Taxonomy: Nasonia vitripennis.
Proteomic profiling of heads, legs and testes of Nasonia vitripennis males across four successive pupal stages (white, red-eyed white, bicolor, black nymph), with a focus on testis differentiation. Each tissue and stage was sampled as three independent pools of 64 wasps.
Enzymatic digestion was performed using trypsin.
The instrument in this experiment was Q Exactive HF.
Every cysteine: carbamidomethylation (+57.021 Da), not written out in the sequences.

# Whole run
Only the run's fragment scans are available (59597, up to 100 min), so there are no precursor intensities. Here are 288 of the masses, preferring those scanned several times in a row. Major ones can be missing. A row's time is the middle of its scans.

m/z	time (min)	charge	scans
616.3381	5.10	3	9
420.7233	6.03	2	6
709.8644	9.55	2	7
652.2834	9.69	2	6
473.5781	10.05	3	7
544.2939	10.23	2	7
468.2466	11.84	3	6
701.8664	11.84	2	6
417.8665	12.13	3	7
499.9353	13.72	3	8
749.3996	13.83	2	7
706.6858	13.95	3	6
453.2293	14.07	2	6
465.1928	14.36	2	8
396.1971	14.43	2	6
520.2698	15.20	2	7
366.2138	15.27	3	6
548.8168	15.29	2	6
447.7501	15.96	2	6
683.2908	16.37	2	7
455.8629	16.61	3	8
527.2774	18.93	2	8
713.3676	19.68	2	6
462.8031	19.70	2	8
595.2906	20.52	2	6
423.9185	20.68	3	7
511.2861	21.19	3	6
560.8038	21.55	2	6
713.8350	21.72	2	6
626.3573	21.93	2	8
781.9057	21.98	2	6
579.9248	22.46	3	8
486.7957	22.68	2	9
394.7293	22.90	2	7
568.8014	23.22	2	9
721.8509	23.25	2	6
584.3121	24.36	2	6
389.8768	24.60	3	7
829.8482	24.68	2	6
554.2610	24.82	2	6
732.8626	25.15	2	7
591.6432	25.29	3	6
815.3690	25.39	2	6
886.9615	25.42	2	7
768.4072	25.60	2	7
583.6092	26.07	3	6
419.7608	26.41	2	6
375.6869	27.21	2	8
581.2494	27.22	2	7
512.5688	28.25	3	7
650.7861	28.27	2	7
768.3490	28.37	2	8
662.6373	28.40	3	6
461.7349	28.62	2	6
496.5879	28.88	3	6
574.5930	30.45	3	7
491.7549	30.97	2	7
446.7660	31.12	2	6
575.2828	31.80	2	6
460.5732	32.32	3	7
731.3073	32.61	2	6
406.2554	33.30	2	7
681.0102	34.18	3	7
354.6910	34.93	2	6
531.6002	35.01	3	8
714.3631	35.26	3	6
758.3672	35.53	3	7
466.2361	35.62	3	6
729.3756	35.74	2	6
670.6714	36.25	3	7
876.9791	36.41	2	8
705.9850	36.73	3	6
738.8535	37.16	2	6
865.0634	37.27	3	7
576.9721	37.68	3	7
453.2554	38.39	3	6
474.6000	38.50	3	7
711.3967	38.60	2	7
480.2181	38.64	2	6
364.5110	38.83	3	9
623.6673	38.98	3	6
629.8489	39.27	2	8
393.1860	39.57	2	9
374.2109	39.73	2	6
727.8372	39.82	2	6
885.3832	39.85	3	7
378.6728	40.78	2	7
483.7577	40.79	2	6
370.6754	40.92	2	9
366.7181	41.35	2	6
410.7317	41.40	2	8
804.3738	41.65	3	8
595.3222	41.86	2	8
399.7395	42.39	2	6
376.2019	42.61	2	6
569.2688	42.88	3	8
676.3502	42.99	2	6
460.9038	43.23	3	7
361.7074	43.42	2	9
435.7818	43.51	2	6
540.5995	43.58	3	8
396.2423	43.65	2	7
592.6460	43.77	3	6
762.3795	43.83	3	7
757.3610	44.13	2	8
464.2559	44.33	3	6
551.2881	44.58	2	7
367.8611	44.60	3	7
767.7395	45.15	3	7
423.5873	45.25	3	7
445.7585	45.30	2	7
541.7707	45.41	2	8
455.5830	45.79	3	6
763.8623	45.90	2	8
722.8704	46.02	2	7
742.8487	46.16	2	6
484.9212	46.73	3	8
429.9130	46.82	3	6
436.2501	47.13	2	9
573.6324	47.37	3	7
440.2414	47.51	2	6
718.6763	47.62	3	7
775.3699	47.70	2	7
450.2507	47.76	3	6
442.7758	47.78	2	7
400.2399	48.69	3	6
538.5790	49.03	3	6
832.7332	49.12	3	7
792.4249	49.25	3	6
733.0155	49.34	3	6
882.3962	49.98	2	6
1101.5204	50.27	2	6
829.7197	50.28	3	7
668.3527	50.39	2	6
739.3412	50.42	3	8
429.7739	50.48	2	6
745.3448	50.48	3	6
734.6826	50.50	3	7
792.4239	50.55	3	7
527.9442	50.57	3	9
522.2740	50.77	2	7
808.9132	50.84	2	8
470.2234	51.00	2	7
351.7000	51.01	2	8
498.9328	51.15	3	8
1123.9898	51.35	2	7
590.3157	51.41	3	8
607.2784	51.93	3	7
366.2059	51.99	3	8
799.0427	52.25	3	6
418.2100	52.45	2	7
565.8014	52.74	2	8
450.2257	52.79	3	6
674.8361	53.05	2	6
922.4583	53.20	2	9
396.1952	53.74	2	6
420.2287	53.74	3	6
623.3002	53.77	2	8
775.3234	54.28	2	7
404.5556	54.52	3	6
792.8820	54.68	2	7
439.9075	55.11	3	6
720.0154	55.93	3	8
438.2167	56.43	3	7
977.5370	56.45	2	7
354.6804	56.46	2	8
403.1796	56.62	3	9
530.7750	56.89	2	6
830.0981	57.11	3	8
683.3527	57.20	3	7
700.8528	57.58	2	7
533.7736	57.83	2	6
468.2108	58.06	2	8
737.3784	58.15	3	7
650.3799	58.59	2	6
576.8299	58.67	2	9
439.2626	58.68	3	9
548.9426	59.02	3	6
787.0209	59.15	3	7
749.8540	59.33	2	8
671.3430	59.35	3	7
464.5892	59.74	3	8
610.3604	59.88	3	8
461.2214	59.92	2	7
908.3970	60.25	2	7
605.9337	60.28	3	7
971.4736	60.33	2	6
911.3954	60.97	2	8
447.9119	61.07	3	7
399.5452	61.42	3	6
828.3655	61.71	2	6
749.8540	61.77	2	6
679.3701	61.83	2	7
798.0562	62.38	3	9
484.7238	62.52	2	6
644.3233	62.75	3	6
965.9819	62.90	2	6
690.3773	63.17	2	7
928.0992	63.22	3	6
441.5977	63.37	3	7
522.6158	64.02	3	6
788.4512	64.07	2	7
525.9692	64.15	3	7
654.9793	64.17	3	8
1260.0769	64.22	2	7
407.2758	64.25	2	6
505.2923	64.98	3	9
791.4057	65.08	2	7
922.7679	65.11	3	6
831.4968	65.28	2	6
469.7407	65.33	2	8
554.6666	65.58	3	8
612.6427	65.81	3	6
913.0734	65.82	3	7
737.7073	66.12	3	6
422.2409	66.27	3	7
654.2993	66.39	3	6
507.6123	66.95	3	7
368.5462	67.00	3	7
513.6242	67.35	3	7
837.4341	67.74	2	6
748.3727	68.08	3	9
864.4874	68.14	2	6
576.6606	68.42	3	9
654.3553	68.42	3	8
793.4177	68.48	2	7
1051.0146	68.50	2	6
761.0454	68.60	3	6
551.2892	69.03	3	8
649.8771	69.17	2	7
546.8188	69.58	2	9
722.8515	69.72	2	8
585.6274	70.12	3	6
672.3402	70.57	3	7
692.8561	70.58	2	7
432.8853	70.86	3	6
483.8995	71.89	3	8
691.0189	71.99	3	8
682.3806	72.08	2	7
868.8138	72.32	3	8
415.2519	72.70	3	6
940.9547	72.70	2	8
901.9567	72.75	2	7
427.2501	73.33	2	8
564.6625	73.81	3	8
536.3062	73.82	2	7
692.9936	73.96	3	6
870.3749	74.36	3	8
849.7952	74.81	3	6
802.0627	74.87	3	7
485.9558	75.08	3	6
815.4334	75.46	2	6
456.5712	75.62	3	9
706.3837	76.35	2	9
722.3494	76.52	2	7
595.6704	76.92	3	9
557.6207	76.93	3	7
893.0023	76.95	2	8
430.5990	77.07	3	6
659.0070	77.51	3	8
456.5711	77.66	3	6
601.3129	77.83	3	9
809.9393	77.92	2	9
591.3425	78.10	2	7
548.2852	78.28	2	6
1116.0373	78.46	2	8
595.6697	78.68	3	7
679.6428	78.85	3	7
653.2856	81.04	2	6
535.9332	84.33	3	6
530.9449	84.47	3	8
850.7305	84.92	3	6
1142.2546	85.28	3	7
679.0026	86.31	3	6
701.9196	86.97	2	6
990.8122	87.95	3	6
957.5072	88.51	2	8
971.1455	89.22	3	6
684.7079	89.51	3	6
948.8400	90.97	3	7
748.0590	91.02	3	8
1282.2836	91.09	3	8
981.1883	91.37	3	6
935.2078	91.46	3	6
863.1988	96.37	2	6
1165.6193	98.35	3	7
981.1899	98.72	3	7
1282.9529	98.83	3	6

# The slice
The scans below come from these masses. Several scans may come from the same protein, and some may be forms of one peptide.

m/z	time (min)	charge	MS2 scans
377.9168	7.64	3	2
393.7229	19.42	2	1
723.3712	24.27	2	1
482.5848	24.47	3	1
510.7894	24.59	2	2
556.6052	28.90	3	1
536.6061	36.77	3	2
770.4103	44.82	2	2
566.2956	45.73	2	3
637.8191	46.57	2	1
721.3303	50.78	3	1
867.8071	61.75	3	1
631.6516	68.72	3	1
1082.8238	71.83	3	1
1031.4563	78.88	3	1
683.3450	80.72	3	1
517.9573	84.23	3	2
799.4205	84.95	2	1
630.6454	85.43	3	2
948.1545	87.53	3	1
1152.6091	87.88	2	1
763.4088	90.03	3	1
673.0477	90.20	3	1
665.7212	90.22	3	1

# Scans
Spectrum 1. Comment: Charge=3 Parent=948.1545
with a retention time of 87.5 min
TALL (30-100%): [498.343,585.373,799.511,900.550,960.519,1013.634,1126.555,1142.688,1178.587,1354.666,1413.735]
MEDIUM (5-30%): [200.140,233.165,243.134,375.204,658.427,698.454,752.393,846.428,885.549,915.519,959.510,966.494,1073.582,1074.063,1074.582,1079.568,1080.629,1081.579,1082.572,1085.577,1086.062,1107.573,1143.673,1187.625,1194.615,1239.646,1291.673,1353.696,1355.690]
Peak assignments:
y4 498.34
y5 585.37
y6 698.45
y7 799.51
y8 900.55
y9 1013.63
y10 1142.69
b11 1126.56
b12 1239.65
b13 1354.67
Ranking:
1. ASADELLAHAFLDNCAELTTLSPLIR at M+1 (fairly high, 85%)
2. other (very low, 15%)

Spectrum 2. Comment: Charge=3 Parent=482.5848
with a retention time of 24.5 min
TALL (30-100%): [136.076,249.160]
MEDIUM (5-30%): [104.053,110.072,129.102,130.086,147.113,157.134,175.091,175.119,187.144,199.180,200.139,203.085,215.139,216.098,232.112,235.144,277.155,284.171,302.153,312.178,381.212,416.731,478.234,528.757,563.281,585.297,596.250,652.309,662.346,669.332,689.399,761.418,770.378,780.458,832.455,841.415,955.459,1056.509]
Peak assignments:
y1 147.11
y2 284.17
y5 669.33
y6 770.38
y7 841.42
y8 955.46
y8²⁺ 478.23
y9 1056.51
y9²⁺ 528.76
y10²⁺ 585.30
b2 277.16
y1-H2O 129.10
y1-NH3 130.09
y5-NH3 652.31
a2 249.16
int(IT-CO) 187.14
int(IT) 215.14
int(TN) 216.10
H immonium 110.07
Y immonium 136.08
Ranking:
1. YIITNATQQEHK (high, 99%)

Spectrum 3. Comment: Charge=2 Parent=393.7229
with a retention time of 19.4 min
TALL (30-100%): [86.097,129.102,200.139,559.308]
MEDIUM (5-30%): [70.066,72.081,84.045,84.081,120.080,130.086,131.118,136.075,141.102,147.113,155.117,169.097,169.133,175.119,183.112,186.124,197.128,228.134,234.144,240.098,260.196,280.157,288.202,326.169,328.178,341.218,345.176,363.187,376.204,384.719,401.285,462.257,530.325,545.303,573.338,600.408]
Peak assignments:
y1 147.11
y2 234.14
y3 363.19
y4 462.26
y5 559.31
y5²⁺ 280.16
b2 228.13
y1-H2O 129.10
y1-NH3 130.09
y3-H2O 345.18
a2 200.14
parent-H2O²⁺ 384.72
int(PV-CO) 169.13
int(PV) 197.13
int(PVE) 326.17
P immonium 70.07
V immonium 72.08
E-H2O immonium 84.05
K-NH3 immonium 84.08
L/I immonium 86.10
Ranking:
1. NLPVESK (high, 99%)

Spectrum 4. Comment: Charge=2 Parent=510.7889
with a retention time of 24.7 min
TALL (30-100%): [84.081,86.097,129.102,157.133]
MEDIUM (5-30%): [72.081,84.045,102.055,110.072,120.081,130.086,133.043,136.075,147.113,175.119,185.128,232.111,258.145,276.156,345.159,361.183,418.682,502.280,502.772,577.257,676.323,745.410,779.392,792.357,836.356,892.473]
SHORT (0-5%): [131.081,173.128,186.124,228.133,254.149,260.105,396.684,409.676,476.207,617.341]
Peak assignments:
y1 147.11
y2 276.16
y5 617.34
y7 892.47
b6 745.41
y1-H2O 129.10
y1-NH3 130.09
y2-H2O 258.15
parent-NH3²⁺ 502.28
V immonium 72.08
E-H2O immonium 84.05
K-NH3 immonium 84.08
L/I immonium 86.10
E immonium 102.06
F immonium 120.08
Ranking:
1. KFQELVEK (high, 99%)

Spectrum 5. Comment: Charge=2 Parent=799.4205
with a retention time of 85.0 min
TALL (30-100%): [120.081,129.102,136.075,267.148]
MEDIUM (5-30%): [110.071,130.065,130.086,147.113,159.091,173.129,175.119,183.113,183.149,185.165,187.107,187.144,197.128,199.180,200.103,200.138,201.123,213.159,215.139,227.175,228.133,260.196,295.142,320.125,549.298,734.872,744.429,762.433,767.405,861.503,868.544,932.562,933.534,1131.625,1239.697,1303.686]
Peak assignments:
y1 147.11
y2 260.20
y6 762.43
y7 861.50
y8 932.56
y10 1131.63
y12 1303.69
b2 295.14
y1-H2O 129.10
y1-NH3 130.09
y6-H2O 744.43
y8-CH4SO 868.54
a2 267.15
int(LL-CO) 199.18
int(AQ) 200.10
int(LL) 227.18
int(FGD) 320.13
F immonium 120.08
Ranking:
1. FFGDAQAVM[Oxidation]ELLLK (high, 99%)

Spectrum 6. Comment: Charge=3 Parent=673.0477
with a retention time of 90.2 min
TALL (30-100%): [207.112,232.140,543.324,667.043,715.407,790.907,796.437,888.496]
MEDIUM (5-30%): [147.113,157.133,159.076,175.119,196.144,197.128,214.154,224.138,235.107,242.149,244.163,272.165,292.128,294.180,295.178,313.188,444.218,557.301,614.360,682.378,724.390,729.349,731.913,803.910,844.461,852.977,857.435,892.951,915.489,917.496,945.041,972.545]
Peak assignments: none
Ranking: not identified

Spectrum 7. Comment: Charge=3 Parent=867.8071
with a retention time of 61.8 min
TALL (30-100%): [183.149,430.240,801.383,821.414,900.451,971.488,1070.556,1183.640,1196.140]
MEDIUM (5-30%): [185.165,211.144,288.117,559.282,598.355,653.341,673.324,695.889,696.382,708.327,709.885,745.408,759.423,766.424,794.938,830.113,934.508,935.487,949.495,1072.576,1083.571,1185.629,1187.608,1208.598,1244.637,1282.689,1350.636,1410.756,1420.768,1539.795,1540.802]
Peak assignments:
y4 430.24
y5 559.28
y6 673.32
y7 801.38
y8 900.45
y9 971.49
y10 1070.56
y11 1183.64
y13 1410.76
y14 1539.80
y22²⁺ 1196.14
y23³⁺ 830.11
b2 211.14
b8 821.41
b13²⁺ 709.89
b14²⁺ 766.42
y22-NH3²⁺ 1187.61
a2 183.15
y14 13C 1540.80
Ranking:
1. IPPEGQAQLKEQVLVAVQNEPSAR (high, 99%)

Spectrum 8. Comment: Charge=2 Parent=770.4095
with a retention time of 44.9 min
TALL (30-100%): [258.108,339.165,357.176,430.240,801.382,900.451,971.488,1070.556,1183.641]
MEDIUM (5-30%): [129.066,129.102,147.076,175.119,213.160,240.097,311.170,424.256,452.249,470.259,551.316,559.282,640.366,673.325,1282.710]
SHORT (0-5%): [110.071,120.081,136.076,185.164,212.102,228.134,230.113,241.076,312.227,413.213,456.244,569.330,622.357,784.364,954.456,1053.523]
Compared with scan 7, this peptide measures about 1061.60 Da lighter. Recurring here: that scan's y4, y5, y6, y7, y8, y9, y10 and y11.
Peak assignments:
y1 175.12
y4 430.24
y5 559.28
y6 673.33
y7 801.38
y8 900.45
y9 971.49
y10 1070.56
y11 1183.64
y12 1282.71
b2 258.11
b3 357.18
b4 470.26
b5 569.33
b6 640.37
y4-NH3 413.21
y7-NH3 784.36
y9-NH3 954.46
y10-NH3 1053.52
b2-H2O 240.10
b3-H2O 339.17
b4-H2O 452.25
b5-H2O 551.32
b6-H2O 622.36
a2 230.11
int(VL-CO) 185.16
int(VL) 213.16
int(QV) 228.13
int(VLV) 312.23
Ranking:
1. EQVLVAVQNEPSAR (high, 99%)

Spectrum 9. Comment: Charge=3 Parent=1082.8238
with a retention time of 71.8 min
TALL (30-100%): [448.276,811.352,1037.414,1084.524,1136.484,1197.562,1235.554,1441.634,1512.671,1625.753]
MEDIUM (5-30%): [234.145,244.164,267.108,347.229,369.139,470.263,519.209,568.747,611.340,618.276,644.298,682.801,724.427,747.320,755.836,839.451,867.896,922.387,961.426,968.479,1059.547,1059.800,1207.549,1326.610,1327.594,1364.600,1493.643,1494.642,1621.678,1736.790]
Peak assignments:
y2 234.15
y3 347.23
y4 448.28
y5 611.34
y6 724.43
y7 839.45
y10 1197.56
y11 1326.61
y12 1441.63
y13 1512.67
y14 1625.75
b5 644.30
b7 922.39
b8 1037.41
b8²⁺ 519.21
b9 1136.48
b9²⁺ 568.75
b10 1235.55
b10²⁺ 618.28
b11 1364.60
b11²⁺ 682.80
b12 1493.64
b12²⁺ 747.32
b13²⁺ 811.35
b14²⁺ 867.90
y15-NH3 1736.79
b12 13C 1494.64
Ranking:
1. RKDEDYDDVVEEQLADEDNEDLYTLSK (high, 99%)

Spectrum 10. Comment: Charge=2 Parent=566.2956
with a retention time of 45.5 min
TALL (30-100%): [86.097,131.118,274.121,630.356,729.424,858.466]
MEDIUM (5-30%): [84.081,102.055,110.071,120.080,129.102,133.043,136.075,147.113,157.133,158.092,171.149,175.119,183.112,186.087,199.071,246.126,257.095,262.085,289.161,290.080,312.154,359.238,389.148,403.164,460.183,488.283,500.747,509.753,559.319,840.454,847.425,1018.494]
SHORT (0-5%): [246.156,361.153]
Peak assignments:
y1 175.12
y2 246.16
y3 359.24
y4 488.28
y5 559.32
y6 630.36
y7 729.42
y8 858.47
y9 1018.49
y9²⁺ 509.75
b2 274.12
b3 403.16
y1-NH3 158.09
y8-H2O 840.45
y9-H2O²⁺ 500.75
a2 246.13
int(CE-CO) 262.09
int(CE) 290.08
int(CEV) 389.15
int(CEVA) 460.18
L/I immonium 86.10
E immonium 102.06
C(cam) immonium 133.04
Ranking:
1. ICEVAAELAR (high, 99%)

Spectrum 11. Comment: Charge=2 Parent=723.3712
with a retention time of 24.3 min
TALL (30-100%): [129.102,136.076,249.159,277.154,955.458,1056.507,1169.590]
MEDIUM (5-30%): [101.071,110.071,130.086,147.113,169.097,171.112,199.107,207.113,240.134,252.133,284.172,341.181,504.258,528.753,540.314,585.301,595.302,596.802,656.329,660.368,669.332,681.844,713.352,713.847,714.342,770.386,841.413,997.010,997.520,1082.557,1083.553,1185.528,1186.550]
Same neutral mass as scan 2, in a different charge state and at about the same time. Shared peaks include that scan's y2, y5, y6, y7, y8, y9, y9²⁺ and y10²⁺.
Peak assignments:
y1 147.11
y2 284.17
y5 669.33
y6 770.39
y7 841.41
y8 955.46
y9 1056.51
y9²⁺ 528.75
y10 1169.59
y10²⁺ 585.30
b2 277.15
y1-H2O 129.10
y1-NH3 130.09
a2 249.16
Q immonium 101.07
H immonium 110.07
Y immonium 136.08
Ranking:
1. YIITNATQQEHK (high, 99%)

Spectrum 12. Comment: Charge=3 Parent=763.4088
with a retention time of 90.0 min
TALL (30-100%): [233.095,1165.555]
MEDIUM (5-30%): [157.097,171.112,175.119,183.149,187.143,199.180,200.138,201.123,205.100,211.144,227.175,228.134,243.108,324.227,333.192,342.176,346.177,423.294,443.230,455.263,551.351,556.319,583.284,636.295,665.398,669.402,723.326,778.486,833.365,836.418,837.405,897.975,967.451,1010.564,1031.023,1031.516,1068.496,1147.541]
Peak assignments:
y2 333.19
y5 636.30
y6 723.33
y7 836.42
y8 967.45
y9 1068.50
y10 1165.56
y10²⁺ 583.28
b2 233.10
b3 346.18
b4 443.23
b5 556.32
b6 669.40
b9 1010.56
y10-H2O 1147.54
a2 205.10
int(LP-CO) 183.15
int(LI-CO) 199.18
int(VQ-CO) 200.14
int(LS) 201.12
int(LP) 211.14
int(LI) 227.18
int(VQ) 228.13
int(QN) 243.11
int(LPL) 324.23
int(VQN) 342.18
int(PLIV) 423.29
int(IVQN) 455.26
int(PLIVQ) 551.35
int(PLIVQN) 665.40
Ranking:
1. TMLPLIVQNIPTMLSSTDWK (high, 99%)

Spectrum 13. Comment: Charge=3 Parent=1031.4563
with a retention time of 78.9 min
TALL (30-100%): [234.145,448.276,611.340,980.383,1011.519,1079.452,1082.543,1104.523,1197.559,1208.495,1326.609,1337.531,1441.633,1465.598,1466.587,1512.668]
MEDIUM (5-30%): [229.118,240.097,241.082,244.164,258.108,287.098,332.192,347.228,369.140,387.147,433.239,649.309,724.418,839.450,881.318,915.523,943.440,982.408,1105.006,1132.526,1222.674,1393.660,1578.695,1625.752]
Peak assignments:
y2 234.15
y3 347.23
y4 448.28
y5 611.34
y6 724.42
y7 839.45
y9 1082.54
y10 1197.56
y11 1326.61
y12 1441.63
y13 1512.67
y14 1625.75
b7 881.32
b8 980.38
b9 1079.45
b10 1208.50
b11 1337.53
b12 1465.60
b13 1578.70
int(VE) 229.12
int(EQ-H2O) 240.10
int(EQ) 258.11
Ranking:
1. KDEDYDDVVEEQLADEDNEDLYTLSK at M+2 (high, 99%)

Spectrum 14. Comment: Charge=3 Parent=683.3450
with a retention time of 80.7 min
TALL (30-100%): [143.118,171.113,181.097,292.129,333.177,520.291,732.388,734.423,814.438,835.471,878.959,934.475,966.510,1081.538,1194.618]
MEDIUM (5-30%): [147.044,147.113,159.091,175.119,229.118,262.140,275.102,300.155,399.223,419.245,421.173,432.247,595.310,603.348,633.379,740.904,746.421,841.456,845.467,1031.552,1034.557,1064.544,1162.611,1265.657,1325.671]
Peak assignments:
y1 147.11
y2 262.14
y3 333.18
y4 432.25
y5 595.31
y9 1064.54
y12²⁺ 740.90
y13²⁺ 814.44
y14²⁺ 878.96
b2 292.13
b3 421.17
b8 1081.54
b10 1325.67
y12-NH3²⁺ 732.39
y15-NH3²⁺ 934.48
b2-NH3 275.10
int(VA-CO) 143.12
int(VA) 171.11
Ranking:
1. YQEFFLRPMIQYVADK (fairly high, 90%)

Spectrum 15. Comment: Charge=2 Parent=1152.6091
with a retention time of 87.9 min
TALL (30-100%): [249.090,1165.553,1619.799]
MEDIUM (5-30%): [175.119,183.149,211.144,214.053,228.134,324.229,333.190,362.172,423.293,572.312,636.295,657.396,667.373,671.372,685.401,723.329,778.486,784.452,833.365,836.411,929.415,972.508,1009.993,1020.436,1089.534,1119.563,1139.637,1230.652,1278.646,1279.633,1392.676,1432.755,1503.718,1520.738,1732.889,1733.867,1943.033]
Against scan 12, this peptide measures about 16.00 Da heavier. Recurring here: scan 12's y2, y5, y6, y7 and y10. Moved by the same mass: that scan's b2 to 249.09, b3 to 362.17, b5 to 572.31, b6 to 685.40.
Peak assignments:
y2 333.19
y5 636.30
y6 723.33
y7 836.41
y10 1165.55
y11 1278.65
y12 1392.68
y13 1520.74
y14 1619.80
y15 1732.89
y17 1943.03
b2 249.09
b3 362.17
b5 572.31
b6 685.40
b7 784.45
b10 1139.64
y13-NH3 1503.72
b6-H2O 667.37
a6 657.40
int(LP-CO) 183.15
int(LP) 211.14
int(VQ) 228.13
int(LPL) 324.23
int(PLIV) 423.29
Ranking:
1. TM[Oxidation]LPLIVQNIPTMLSSTDWK (fairly high, 90%)

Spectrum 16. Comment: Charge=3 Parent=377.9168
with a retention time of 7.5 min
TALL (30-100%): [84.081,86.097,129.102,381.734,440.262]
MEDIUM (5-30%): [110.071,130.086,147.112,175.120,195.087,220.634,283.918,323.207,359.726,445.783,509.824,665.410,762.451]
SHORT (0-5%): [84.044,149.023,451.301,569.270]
Peak assignments:
y1 175.12
y4 440.26
y4²⁺ 220.63
y6 665.41
y7 762.45
y7²⁺ 381.73
y8²⁺ 445.78
y9²⁺ 509.82
int(KPP) 323.21
int(KKPP) 451.30
K-NH3 immonium 84.08
L/I immonium 86.10
Ranking:
1. IKKPPKPAPR (high, 99%)

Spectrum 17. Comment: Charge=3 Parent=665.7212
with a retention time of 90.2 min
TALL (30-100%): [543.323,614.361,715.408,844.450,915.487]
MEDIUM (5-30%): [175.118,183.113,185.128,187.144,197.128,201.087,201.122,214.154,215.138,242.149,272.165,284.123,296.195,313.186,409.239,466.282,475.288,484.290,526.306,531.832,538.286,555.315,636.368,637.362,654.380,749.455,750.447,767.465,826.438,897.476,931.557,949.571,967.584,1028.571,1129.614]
Peak assignments:
y1 175.12
y5 543.32
y5²⁺ 272.17
y6 614.36
y7 715.41
y8 844.45
y9 915.49
y10 1028.57
y11 1129.61
b2 242.15
b3 313.19
b5 555.32
b6 654.38
b7 767.47
b9 967.58
y8-H2O 826.44
y9-H2O 897.48
b5-NH3 538.29
b6-H2O 636.37
b7-H2O 749.46
b9-H2O 949.57
a2 214.15
int(VT-H2O) 183.11
int(LA) 185.13
int(TL-CO) 187.14
int(TL-H2O) 197.13
int(AE) 201.09
int(VT) 201.12
int(TL) 215.14
Ranking:
1. QLALEVIVTLAETAPATVR (high, 99%)

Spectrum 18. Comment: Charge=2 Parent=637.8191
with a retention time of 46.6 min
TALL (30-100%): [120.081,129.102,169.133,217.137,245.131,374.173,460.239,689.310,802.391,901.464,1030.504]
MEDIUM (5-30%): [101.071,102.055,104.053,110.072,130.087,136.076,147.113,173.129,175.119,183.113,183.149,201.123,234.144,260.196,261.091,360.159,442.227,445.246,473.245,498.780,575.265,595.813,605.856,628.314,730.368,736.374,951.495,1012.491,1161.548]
Peak assignments:
y1 147.11
y2 234.14
y4 460.24
y5 575.27
y6 689.31
y7 802.39
y8 901.46
y9 1030.50
y10 1161.55
b2 245.13
b3 374.17
b4 473.25
y1-H2O 129.10
y1-NH3 130.09
y4-H2O 442.23
y9-H2O 1012.49
a2 217.14
a4 445.25
int(ME) 261.09
int(MEV) 360.16
E immonium 102.06
M immonium 104.05
Ranking:
1. LMEVINDPESK (high, 99%)

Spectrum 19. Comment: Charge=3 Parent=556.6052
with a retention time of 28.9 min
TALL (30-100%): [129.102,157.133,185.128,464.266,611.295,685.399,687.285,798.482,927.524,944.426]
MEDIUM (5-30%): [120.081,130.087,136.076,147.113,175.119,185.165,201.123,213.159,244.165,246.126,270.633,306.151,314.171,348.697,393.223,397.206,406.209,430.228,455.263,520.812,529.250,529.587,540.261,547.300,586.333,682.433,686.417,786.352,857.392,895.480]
Peak assignments:
y1 147.11
y6 687.29
y7 786.35
y8 857.39
y9 944.43
y10²⁺ 529.25
b4 393.22
b5 540.26
b5²⁺ 270.63
b6 611.30
b6²⁺ 306.15
b8²⁺ 406.21
y1-H2O 129.10
y1-NH3 130.09
b6-CH4SO 547.30
b8-H2O²⁺ 397.21
Ranking:
1. HAALM[Oxidation]AISAVGEGCHK (high, 99%)

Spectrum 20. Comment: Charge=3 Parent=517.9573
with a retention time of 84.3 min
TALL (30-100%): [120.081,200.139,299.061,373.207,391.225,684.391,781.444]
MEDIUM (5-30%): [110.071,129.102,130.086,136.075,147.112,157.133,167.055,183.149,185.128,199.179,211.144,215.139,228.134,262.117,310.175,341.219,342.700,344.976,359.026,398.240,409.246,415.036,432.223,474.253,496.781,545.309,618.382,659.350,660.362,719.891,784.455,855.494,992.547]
Peak assignments:
y1 147.11
y2 310.18
y6 784.46
y7 855.49
y8 992.55
y8²⁺ 496.78
y12²⁺ 719.89
b2 185.13
y1-H2O 129.10
y1-NH3 130.09
a2 157.13
H immonium 110.07
F immonium 120.08
Y immonium 136.08
Ranking:
1. IADIFHALFITYK (high, 99%)
Probable co-eluting peptide: NILGFNIPPLTPEK, 3+, precursor 518.30. Ions: b2 228.13, b3 341.22, y3 373.21, b4 398.24, y4 474.25, b5 545.31, b6 659.35, y6 684.39, y7 781.44

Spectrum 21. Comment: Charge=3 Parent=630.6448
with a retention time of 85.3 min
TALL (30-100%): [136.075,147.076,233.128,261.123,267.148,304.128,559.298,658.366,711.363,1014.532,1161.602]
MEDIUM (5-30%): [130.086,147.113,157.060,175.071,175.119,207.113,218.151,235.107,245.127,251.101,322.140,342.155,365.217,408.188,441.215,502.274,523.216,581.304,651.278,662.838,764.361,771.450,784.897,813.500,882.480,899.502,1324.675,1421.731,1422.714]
Peak assignments:
y1 147.11
y2 218.15
y3 365.22
y4 502.27
y5 559.30
y6 658.37
y7 771.45
y8 899.50
y9 1014.53
y10 1161.60
y10²⁺ 581.30
y11 1324.68
y11²⁺ 662.84
y12 1421.73
y12²⁺ 711.36
y13²⁺ 784.90
b2 175.07
b3 322.14
y1-NH3 130.09
y8-NH3 882.48
b2-H2O 157.06
b3-H2O 304.13
a2 147.08
int(SF-CO) 207.11
int(PY-CO) 233.13
int(SF) 235.11
int(FP) 245.13
int(PY) 261.12
int(GHF) 342.16
int(FPY) 408.19
int(PYFD) 523.22
int(PYFDQ) 651.28
int(PYFDQI) 764.36
Y immonium 136.08
Ranking:
1. SSFFPYFDQIVGHFAK (high, 99%)

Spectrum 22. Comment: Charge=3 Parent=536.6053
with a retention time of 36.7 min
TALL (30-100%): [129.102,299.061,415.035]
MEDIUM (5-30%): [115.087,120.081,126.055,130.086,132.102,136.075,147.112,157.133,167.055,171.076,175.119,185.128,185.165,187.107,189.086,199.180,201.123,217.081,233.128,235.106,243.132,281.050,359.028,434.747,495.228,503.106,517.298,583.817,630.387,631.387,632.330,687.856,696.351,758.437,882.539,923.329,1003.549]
Peak assignments:
y1 147.11
y9 882.54
y12²⁺ 632.33
b2 217.08
y1-H2O 129.10
y1-NH3 130.09
y13-NH3²⁺ 687.86
a2 189.09
Ranking:
1. SEQDEHPAAALQAIK (fairly high, 90%)

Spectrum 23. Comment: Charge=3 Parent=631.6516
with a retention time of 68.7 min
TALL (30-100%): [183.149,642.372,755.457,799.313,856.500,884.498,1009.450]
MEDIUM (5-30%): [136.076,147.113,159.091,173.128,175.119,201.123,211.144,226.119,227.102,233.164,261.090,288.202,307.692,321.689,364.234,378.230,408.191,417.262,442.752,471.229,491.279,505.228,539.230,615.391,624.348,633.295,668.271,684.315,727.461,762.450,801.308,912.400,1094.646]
Peak assignments:
y1 147.11
y3 408.19
y4 539.23
y5 668.27
y6 799.31
y7 912.40
y8 1009.45
y8²⁺ 505.23
b3 417.26
b5 642.37
b5²⁺ 321.69
b6 755.46
b6²⁺ 378.23
b7 884.50
b7²⁺ 442.75
b8²⁺ 491.28
b9 1094.65
a2 233.16
a6 727.46
a7 856.50
int(PI-CO) 183.15
int(PI) 211.14
int(PQ) 226.12
int(EP) 227.10
int(ME) 261.09
int(EPIM) 471.23
Ranking:
1. FLRPQLEPIMEMCTK (high, 99%)

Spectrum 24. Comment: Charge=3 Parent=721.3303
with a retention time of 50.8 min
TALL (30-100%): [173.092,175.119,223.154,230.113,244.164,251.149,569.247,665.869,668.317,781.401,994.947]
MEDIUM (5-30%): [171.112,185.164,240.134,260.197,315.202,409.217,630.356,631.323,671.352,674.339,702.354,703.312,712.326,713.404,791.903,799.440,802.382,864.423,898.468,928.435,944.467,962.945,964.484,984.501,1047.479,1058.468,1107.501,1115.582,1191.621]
Peak assignments:
y1 175.12
y3 409.22
y4 569.25
y5 668.32
y6 781.40
y7 928.44
y17²⁺ 994.95
b2 173.09
b3 230.11
b10 944.47
y17-CH4SO²⁺ 962.95
int(GL) 171.11
Ranking:
1. TAGLEDKASACEM[Oxidation]LVCYAR at M+1 (high, 99%)

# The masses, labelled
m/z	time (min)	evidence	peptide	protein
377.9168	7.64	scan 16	IKKPPKPAPR	non-specific serine/threonine protein kinase (A0A7M7LR17)
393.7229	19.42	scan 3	NLPVESK	TOG domain-containing protein (A0A7M7G908)
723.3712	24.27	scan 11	YIITNATQQEHK	TOG domain-containing protein (A0A7M7G908)
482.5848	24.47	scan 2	YIITNATQQEHK	TOG domain-containing protein (A0A7M7G908)
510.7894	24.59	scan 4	KFQELVEK	TOG domain-containing protein (A0A7M7G908)
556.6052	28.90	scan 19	HAALM[Oxidation]AISAVGEGCHK	TOG domain-containing protein (A0A7M7G908)
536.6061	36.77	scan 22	SEQDEHPAAALQAIK	non-specific serine/threonine protein kinase (A0A7M7LR17)
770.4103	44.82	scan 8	EQVLVAVQNEPSAR	TOG domain-containing protein (A0A7M7G908)
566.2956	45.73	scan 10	ICEVAAELAR	TOG domain-containing protein (A0A7M7G908)
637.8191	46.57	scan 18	LMEVINDPESK	TOG domain-containing protein (A0A7M7G908)
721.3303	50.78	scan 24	TAGLEDKASACEM[Oxidation]LVCYAR at M+1	TOG domain-containing protein (A0A7M7G908)
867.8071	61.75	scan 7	IPPEGQAQLKEQVLVAVQNEPSAR	TOG domain-containing protein (A0A7M7G908)
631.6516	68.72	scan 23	FLRPQLEPIMEMCTK	TOG domain-containing protein (A0A7M7G908)
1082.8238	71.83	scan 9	RKDEDYDDVVEEQLADEDNEDLYTLSK	TOG domain-containing protein (A0A7M7G908)
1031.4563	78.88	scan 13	KDEDYDDVVEEQLADEDNEDLYTLSK at M+2	TOG domain-containing protein (A0A7M7G908)
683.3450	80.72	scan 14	YQEFFLRPMIQYVADK	TOG domain-containing protein (A0A7M7G908)
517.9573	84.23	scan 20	IADIFHALFITYK	TOG domain-containing protein (A0A7M7G908)
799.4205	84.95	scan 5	FFGDAQAVM[Oxidation]ELLLK	TOG domain-containing protein (A0A7M7G908)
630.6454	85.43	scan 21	SSFFPYFDQIVGHFAK	TOG domain-containing protein (A0A7M7G908)
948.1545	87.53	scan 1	ASADELLAHAFLDNCAELTTLSPLIR at M+1	non-specific serine/threonine protein kinase (A0A7M7LR17)
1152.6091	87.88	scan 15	TM[Oxidation]LPLIVQNIPTMLSSTDWK	TOG domain-containing protein (A0A7M7G908)
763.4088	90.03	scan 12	TMLPLIVQNIPTMLSSTDWK	TOG domain-containing protein (A0A7M7G908)
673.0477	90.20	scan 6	unassigned	-
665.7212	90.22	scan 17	QLALEVIVTLAETAPATVR	TOG domain-containing protein (A0A7M7G908)

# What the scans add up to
- Scans 1, 16 and 22: 3 peptides of non-specific serine/threonine protein kinase (A0A7M7LR17). These scans cover residues 65-79, 151-160 and 484-509 of its 519 residues.
- Scans 2, 3, 4, 5, 7, 8, 9, 10, 11, 12, 13, 14, 15, 17, 18, 19, 20, 21, 23 and 24: 18 peptides of TOG domain-containing protein (100114314, A0A7M7G908). These scans cover residues 32-38, 78-101, 106-115, 248-262, 275-293, 353-372, 375-390, 495-502, 539-550, 572-585, 668-686, 811-866, 898-913 and 947-957 of its 1096 residues.